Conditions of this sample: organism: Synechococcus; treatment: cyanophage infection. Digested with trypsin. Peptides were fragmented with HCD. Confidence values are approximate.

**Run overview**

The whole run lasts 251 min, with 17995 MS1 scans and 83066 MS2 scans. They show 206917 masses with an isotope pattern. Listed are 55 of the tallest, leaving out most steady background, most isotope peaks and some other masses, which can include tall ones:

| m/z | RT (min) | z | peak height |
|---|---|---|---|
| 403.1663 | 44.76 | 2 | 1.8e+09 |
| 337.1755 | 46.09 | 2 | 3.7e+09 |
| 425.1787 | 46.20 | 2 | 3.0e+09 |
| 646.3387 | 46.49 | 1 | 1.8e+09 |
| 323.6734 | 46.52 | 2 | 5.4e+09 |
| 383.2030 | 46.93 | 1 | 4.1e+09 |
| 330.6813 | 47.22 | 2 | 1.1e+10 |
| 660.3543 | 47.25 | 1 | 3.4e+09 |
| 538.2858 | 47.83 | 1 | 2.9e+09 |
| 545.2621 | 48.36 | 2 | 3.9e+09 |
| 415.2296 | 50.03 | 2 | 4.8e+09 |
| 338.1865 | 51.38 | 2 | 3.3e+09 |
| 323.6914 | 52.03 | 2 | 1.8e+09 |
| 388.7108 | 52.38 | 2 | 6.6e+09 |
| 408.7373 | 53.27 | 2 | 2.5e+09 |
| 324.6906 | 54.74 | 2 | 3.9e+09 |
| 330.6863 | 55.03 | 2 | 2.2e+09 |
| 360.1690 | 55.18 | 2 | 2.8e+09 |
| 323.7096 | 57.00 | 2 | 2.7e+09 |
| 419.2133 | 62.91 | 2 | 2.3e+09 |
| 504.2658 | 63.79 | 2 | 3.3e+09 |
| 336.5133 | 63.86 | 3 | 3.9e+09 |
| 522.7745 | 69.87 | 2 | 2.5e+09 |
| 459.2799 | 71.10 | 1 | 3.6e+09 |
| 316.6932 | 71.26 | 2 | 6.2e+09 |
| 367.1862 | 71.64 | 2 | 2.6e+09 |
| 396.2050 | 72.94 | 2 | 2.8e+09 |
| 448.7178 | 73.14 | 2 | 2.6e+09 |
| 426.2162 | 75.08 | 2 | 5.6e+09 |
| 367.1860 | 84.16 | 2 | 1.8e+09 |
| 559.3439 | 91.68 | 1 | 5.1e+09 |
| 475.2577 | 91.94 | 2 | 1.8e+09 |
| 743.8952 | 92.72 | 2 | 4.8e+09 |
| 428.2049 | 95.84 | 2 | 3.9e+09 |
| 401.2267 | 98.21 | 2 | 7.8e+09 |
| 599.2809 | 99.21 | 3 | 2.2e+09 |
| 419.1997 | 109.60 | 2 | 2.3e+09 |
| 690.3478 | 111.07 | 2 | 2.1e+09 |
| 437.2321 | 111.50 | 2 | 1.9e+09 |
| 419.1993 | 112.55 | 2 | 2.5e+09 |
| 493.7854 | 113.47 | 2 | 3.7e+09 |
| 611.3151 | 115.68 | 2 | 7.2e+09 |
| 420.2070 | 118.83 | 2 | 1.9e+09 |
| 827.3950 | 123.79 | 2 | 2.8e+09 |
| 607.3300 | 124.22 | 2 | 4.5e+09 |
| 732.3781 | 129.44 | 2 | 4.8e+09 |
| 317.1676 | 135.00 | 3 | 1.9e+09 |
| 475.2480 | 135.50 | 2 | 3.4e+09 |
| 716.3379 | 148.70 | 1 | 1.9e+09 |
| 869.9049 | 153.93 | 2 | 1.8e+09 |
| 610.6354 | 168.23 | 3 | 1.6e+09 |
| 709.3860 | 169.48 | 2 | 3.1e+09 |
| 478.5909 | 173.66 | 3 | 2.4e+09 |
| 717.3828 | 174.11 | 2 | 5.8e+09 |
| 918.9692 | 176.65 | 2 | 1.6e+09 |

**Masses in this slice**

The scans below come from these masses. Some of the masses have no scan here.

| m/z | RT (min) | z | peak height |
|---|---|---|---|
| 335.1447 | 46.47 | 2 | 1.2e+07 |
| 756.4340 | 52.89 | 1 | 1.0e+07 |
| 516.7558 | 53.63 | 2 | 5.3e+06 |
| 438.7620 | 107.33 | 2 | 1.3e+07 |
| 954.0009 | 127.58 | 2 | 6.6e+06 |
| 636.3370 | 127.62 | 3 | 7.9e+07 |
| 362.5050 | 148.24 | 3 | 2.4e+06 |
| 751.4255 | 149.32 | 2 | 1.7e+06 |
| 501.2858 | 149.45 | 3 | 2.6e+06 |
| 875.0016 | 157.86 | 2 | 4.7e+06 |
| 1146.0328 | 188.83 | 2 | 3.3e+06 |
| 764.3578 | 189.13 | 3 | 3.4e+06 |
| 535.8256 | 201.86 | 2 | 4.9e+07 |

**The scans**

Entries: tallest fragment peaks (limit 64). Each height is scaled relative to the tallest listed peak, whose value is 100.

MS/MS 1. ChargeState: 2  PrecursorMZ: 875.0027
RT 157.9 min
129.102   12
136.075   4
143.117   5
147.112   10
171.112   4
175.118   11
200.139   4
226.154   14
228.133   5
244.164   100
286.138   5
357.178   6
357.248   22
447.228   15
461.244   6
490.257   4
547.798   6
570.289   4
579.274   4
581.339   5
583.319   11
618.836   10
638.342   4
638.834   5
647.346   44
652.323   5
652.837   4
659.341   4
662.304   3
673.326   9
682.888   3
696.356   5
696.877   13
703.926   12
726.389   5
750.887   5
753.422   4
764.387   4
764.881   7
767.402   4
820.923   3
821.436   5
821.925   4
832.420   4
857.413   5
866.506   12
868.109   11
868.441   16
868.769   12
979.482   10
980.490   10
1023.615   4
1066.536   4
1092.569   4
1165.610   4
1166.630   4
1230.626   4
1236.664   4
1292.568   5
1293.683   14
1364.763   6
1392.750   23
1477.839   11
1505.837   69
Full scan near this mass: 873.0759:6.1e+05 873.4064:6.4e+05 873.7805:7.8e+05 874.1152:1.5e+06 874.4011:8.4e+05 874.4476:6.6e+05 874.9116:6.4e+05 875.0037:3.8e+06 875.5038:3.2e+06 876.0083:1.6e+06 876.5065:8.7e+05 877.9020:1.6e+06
Peptide candidates:
- NLDQVRPISAAAGVLPK | firm
Interpreted peaks:
- 129.102: y1-H2O
- 147.112: y1
- 200.139: a2
- 226.154: y2-H2O
- 228.133: b2
- 244.164: y2
- 357.178: internal-LDQ
- 357.248: y3
- 547.798: b10^2+
- 570.289: b5
- 583.319: b11^2+
- 618.836: b12^2+
- 638.342: b13-H2O^2+
- 638.834: b13-NH3^2+
- 647.346: b13^2+
- 696.877: b14^2+
- 703.926: y14^2+
- 726.389: b6
- 753.422: b15^2+
- 1023.615: y11
- 1236.664: b12
- 1293.683: b13
- 1364.763: a14
- 1392.750: b14
- 1477.839: a15
- 1505.837: b15

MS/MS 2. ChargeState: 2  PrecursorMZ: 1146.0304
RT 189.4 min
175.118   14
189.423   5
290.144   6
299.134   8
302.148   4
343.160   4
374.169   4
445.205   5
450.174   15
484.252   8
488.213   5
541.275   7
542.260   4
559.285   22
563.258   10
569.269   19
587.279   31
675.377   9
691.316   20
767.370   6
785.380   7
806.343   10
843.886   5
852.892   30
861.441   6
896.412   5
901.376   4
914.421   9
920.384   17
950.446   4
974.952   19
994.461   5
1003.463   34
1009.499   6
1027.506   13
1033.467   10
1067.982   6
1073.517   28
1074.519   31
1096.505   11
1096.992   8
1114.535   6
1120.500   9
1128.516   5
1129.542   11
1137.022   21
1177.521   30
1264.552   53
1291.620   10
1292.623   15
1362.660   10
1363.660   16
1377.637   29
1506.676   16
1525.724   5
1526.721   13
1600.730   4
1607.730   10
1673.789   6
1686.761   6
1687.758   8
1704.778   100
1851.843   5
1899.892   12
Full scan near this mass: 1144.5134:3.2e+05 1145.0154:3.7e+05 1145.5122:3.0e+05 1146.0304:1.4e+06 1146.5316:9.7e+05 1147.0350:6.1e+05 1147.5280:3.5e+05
Peptide candidates:
- VGEGPFPTELSGSLNDQLC(cam)DR | firm
Interpreted peaks:
- 175.118: y1
- 290.144: y2
- 302.148: internal-GPF
- 343.160: b4
- 450.174: y3
- 559.285: a6
- 563.258: y4
- 569.269: b6-H2O
- 587.279: b6
- 691.316: y5
- 767.370: b8-H2O
- 785.380: b8
- 806.343: y6
- 843.886: y15-H2O^2+
- 852.892: y15^2+
- 896.412: b9-H2O
- 914.421: b9
- 920.384: y7
- 974.952: y17^2+
- 994.461: y18-H2O^2+
- 1003.463: y18^2+
- 1009.499: b10-H2O
- 1027.506: b10
- 1033.467: y8
- 1067.982: y19^2+
- 1096.505: y20^2+
- 1114.535: b11
- 1120.500: y9
- 1137.022: precursor-H2O^2+
- 1177.521: y10
- 1264.552: y11
- 1377.637: y12
- 1506.676: y13
- 1600.730: b16
- 1607.730: y14
- 1686.761: y15-H2O
- 1687.758: y15-NH3
- 1704.778: y15
- 1851.843: y16

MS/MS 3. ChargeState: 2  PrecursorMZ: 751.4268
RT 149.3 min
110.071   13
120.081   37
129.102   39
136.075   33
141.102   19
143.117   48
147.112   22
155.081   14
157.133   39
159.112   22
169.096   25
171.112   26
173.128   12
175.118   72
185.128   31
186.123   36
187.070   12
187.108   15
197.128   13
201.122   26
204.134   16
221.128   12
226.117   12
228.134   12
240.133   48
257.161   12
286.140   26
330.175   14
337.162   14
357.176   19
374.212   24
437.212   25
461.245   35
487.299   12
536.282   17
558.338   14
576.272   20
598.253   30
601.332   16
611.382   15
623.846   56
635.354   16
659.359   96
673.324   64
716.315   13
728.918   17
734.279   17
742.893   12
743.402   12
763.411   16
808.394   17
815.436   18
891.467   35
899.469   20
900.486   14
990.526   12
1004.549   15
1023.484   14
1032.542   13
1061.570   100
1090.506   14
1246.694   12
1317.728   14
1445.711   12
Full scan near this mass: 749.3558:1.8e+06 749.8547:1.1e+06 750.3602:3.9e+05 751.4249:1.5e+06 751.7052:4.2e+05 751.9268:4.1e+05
Peptide candidates:
- AIAK(cam)GIQQVVFDR | fair
- ALAK(cam)GIQQVVFDR | speculative
These differ only by I and L, which have the same mass.
Interpreted peaks, assuming the first:
- 120.081: immonium F
- 157.133: a2
- 175.118: y1
- 185.128: b2
- 437.212: y3
- 536.282: y4
- 611.382: b6
- 623.846: y10^2+
- 635.354: y5
- 659.359: y11^2+
- 763.411: y6
- 891.467: y7
- 1004.549: y8
- 1061.570: y9
- 1246.694: y10
- 1317.728: y11

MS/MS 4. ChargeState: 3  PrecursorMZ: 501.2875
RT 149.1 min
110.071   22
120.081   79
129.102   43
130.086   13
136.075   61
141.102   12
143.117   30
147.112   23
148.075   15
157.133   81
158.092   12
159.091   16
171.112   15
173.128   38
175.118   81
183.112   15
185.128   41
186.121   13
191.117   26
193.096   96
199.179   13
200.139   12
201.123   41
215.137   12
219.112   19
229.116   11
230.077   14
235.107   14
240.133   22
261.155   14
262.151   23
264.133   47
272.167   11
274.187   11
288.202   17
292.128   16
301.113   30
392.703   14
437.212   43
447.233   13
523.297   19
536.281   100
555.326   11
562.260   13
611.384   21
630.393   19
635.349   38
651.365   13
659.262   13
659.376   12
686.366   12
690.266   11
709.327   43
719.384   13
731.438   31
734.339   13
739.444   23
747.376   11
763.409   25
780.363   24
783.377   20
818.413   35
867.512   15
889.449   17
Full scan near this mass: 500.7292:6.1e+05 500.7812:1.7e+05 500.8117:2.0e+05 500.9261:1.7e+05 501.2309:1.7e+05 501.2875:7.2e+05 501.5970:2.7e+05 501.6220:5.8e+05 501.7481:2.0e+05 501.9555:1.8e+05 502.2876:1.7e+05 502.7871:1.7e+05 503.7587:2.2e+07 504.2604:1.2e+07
Peptide candidates:
- AIAK(cam)GIQQVVFDR | tentative
- ALAK(cam)GIQQVVFDR | speculative
These differ only by I and L, which have the same mass.
Interpreted peaks, assuming the first:
- 120.081: immonium F
- 157.133: a2
- 158.092: y1-NH3
- 175.118: y1
- 185.128: b2
- 219.112: y3^2+
- 437.212: y3
- 536.281: y4
- 611.384: b6
- 635.349: y5
- 739.444: b7
- 763.409: y6

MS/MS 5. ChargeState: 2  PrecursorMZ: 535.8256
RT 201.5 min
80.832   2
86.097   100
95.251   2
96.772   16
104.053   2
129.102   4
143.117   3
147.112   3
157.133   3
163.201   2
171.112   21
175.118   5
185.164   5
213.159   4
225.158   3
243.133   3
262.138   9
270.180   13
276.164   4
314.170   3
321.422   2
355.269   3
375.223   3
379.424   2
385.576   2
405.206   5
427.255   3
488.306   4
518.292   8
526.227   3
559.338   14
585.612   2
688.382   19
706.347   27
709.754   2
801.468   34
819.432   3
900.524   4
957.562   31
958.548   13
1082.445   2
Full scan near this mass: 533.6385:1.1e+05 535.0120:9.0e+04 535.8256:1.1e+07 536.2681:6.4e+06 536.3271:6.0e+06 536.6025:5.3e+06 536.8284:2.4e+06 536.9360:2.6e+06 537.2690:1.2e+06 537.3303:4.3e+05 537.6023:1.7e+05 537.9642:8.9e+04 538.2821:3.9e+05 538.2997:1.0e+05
Peptide candidates:
- IGVLEALIDK | firm
Interpreted peaks:
- 86.097: immonium L/I
- 129.102: y1-H2O
- 143.117: a2
- 147.112: y1
- 171.112: b2
- 185.164: internal-VL-CO
- 213.159: internal-VL
- 243.133: internal-LE
- 262.138: y2
- 270.180: b3
- 314.170: internal-LEA
- 375.223: y3
- 427.255: internal-LEAL
- 488.306: y4
- 559.338: y5
- 688.382: y6
- 801.468: y7
- 900.524: y8
- 957.562: y9
Probably mixed in: ANETMGIALGMIETR [z=3] - y1 175.118, y2 276.164, y3 405.206, y4 518.292, y6 706.347, y7 819.432

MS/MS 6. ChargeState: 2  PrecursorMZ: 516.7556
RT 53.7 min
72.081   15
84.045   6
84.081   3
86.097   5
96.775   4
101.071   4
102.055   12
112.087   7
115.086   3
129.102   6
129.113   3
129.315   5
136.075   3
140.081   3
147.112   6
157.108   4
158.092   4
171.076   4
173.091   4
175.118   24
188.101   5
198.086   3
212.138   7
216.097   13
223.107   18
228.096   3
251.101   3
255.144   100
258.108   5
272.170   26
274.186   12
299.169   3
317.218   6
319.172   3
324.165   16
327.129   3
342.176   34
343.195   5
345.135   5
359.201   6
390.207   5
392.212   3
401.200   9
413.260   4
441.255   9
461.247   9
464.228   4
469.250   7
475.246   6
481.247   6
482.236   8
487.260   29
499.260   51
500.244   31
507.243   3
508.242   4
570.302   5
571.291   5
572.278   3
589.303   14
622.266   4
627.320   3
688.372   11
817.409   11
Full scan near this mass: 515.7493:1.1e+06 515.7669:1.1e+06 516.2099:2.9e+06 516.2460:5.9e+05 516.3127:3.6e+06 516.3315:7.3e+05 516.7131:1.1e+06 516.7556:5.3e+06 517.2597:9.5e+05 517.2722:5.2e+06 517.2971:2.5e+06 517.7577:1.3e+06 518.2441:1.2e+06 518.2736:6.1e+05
Peptide candidates:
- NTEVQAASGR | firm
Interpreted peaks:
- 72.081: immonium V
- 84.045: immonium E-H2O
- 101.071: immonium Q
- 102.055: immonium E
- 112.087: immonium R-NH3
- 129.113: immonium R
- 157.108: y1-H2O
- 158.092: y1-NH3
- 175.118: y1
- 188.101: a2
- 198.086: b2-H2O
- 216.097: b2
- 299.169: internal-VQA
- 319.172: y3
- 327.129: b3-H2O
- 345.135: b3
- 390.207: y4
- 461.247: y5
- 508.242: precursor-NH3^2+
- 571.291: y6-H2O
- 589.303: y6
- 688.372: y7
- 817.409: y8

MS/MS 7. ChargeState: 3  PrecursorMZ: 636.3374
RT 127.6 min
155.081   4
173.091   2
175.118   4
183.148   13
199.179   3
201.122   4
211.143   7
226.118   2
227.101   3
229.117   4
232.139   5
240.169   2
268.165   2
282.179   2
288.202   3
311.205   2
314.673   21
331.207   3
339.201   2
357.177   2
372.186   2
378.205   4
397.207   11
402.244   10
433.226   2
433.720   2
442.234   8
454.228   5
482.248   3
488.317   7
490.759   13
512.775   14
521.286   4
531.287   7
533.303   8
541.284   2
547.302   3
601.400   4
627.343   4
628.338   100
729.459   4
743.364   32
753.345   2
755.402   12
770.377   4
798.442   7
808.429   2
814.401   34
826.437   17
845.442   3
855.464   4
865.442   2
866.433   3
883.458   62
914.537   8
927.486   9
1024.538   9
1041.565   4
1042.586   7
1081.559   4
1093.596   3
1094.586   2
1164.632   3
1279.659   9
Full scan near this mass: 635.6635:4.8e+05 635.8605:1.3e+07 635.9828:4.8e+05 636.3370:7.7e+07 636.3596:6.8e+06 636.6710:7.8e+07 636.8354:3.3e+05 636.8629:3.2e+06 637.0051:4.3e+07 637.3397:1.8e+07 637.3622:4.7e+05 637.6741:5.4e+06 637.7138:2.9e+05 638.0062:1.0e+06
Peptide candidates:
- LIRDEQAGPLADPEAVGR | firm
Interpreted peaks:
- 155.081: internal-GP
- 175.118: y1
- 183.148: internal-PL-CO
- 199.179: a2
- 211.143: internal-PL
- 226.118: internal-AGP
- 227.101: internal-PE
- 232.139: y2
- 268.165: internal-GPL
- 282.179: internal-PLA
- 314.673: y6^2+
- 331.207: y3
- 339.201: internal-AGPL
- 357.177: internal-EAVG
- 372.186: y7^2+
- 378.205: b6^2+
- 397.207: internal-PLAD
- 402.244: y4
- 433.226: b8-H2O^2+
- 433.720: b8-NH3^2+
- 442.234: b8^2+
- 454.228: internal-PEAVG
- 482.248: b9-NH3^2+
- 490.759: b9^2+
- 512.775: y10^2+
- 531.287: y5
- 541.284: y11^2+
- 547.302: b10^2+
- 627.343: b5
- 628.338: y6
- 743.364: y7
- 755.402: b6
- 798.442: a7
- 808.429: b7-H2O
- 814.401: y8
- 826.437: b7
- 855.464: a8
- 865.442: b8-H2O
- 866.433: b8-NH3
- 883.458: b8
- 927.486: y9
- 1024.538: y10
- 1081.559: y11
- 1093.596: b10
- 1164.632: b11
- 1279.659: b12

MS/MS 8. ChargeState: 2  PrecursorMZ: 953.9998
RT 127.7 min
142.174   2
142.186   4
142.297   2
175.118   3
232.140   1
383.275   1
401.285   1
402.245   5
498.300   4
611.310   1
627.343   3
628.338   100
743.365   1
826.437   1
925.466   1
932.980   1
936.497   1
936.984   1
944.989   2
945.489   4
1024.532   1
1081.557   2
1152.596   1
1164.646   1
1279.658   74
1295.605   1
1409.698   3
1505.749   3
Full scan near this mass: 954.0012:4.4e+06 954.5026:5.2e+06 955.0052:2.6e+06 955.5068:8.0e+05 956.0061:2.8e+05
The same neutral mass as scan 7, at another charge and at about the same time. The peaks in common include scan 7's b12, y1, y2, y4, y6, y7, y10 and y11.
Peptide candidates:
- LIRDEQAGPLADPEAVGR | firm
Interpreted peaks:
- 175.118: y1
- 232.140: y2
- 383.275: b3
- 402.245: y4
- 498.300: b4
- 611.310: y6-NH3
- 627.343: b5
- 628.338: y6
- 743.365: y7
- 826.437: b7
- 944.989: precursor-H2O^2+
- 945.489: precursor-NH3^2+
- 1024.532: y10
- 1081.557: y11
- 1152.596: y12
- 1279.658: b12
- 1409.698: y14
- 1505.749: b14

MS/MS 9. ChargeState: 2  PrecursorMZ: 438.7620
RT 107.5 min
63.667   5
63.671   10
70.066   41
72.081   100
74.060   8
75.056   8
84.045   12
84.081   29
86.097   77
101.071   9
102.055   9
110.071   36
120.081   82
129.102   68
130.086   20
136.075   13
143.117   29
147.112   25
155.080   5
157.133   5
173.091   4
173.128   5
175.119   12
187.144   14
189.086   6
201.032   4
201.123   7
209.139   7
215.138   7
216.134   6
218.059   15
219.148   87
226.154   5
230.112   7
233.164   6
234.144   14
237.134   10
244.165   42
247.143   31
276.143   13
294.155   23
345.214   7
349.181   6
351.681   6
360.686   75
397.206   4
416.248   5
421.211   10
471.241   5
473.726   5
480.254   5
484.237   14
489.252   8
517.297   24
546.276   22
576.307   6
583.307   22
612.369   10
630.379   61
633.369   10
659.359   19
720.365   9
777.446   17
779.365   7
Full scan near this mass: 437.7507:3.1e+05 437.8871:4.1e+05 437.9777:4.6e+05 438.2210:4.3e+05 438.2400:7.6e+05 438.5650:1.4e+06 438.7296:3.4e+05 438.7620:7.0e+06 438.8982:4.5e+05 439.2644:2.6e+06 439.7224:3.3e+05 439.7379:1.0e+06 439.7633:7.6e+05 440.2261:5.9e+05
Peptide candidates:
- VFLTATPK | firm
Interpreted peaks:
- 70.066: immonium P
- 72.081: immonium V
- 74.060: immonium T
- 84.081: immonium K-NH3
- 86.097: immonium L/I
- 120.081: immonium F
- 129.102: y1-H2O
- 130.086: y1-NH3
- 147.112: y1
- 155.080: internal-TA-H2O
- 173.091: internal-TA
- 187.144: internal-LT-CO
- 215.138: internal-LT
- 219.148: a2
- 226.154: y2-H2O
- 244.165: y2
- 247.143: b2
- 345.214: y3
- 416.248: y4
- 517.297: y5
- 612.369: y6-H2O
- 630.379: y6
- 777.446: y7

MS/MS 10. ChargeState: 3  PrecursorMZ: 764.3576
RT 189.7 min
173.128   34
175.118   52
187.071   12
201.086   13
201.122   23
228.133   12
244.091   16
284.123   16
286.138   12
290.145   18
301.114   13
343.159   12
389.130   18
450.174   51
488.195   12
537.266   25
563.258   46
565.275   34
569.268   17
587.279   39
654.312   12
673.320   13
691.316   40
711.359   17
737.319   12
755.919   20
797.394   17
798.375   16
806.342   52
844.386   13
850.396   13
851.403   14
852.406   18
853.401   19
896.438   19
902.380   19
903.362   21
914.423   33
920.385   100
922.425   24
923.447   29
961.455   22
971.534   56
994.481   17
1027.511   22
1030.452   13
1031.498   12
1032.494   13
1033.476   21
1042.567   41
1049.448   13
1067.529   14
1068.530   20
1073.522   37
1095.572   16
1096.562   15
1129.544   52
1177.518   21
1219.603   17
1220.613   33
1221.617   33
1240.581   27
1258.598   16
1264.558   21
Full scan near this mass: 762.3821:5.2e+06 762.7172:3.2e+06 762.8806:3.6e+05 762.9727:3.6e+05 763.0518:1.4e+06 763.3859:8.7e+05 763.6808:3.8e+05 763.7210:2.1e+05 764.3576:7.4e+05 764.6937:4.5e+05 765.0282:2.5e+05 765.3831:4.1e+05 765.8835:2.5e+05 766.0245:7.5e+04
The same neutral mass as scan 2, in a different charge state and at about the same time. Shared peaks include that scan's y3, y4, y5, y6, y7, y8, y10 and y11.
Peptide candidates:
- VGEGPFPTELSGSLNDQLC(cam)DR | firm
Interpreted peaks:
- 173.128: internal-LS-CO
- 175.118: y1
- 187.071: internal-GE
- 201.122: internal-LS
- 228.133: internal-LN
- 244.091: internal-DQ
- 284.123: internal-EGP
- 286.138: b3
- 290.145: y2
- 343.159: b4
- 450.174: y3
- 563.258: y4
- 569.268: b6-H2O
- 587.279: b6
- 691.316: y5
- 806.342: y6
- 844.386: y15-NH3^2+
- 902.380: y7-H2O
- 903.362: y7-NH3
- 914.423: b9
- 920.385: y7
- 1027.511: b10
- 1033.476: y8
- 1177.518: y10
- 1240.581: b13-H2O
- 1258.598: b13
- 1264.558: y11

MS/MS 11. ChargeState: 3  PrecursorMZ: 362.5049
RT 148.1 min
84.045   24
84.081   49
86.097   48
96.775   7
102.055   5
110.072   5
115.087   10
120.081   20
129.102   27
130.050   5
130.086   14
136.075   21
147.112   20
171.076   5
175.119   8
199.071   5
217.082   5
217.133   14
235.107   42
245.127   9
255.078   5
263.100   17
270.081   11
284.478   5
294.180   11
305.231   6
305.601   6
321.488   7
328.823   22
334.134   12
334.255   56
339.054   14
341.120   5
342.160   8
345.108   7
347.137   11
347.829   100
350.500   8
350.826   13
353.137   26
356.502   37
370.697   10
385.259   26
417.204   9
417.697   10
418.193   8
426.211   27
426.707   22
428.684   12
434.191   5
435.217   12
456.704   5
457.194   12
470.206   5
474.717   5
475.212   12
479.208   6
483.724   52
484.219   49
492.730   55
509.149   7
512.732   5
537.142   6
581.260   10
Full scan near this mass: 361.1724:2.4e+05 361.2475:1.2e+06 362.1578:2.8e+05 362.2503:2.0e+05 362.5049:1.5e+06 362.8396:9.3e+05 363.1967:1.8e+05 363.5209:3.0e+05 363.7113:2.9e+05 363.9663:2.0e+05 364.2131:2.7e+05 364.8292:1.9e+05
Peptide candidates: unassigned

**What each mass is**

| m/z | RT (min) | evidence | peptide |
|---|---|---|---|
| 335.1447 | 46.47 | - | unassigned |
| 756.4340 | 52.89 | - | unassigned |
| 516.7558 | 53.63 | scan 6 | NTEVQAASGR |
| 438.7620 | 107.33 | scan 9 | VFLTATPK |
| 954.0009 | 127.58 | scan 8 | LIRDEQAGPLADPEAVGR |
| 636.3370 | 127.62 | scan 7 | LIRDEQAGPLADPEAVGR |
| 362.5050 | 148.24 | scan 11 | unassigned |
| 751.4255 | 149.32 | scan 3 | AIAK(cam)GIQQVVFDR (I or L uncertain) |
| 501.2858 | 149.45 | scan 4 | AIAK(cam)GIQQVVFDR (uncertain) |
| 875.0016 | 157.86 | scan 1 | NLDQVRPISAAAGVLPK |
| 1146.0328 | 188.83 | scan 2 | VGEGPFPTELSGSLNDQLC(cam)DR |
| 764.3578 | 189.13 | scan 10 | VGEGPFPTELSGSLNDQLC(cam)DR |
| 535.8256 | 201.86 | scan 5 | IGVLEALIDK |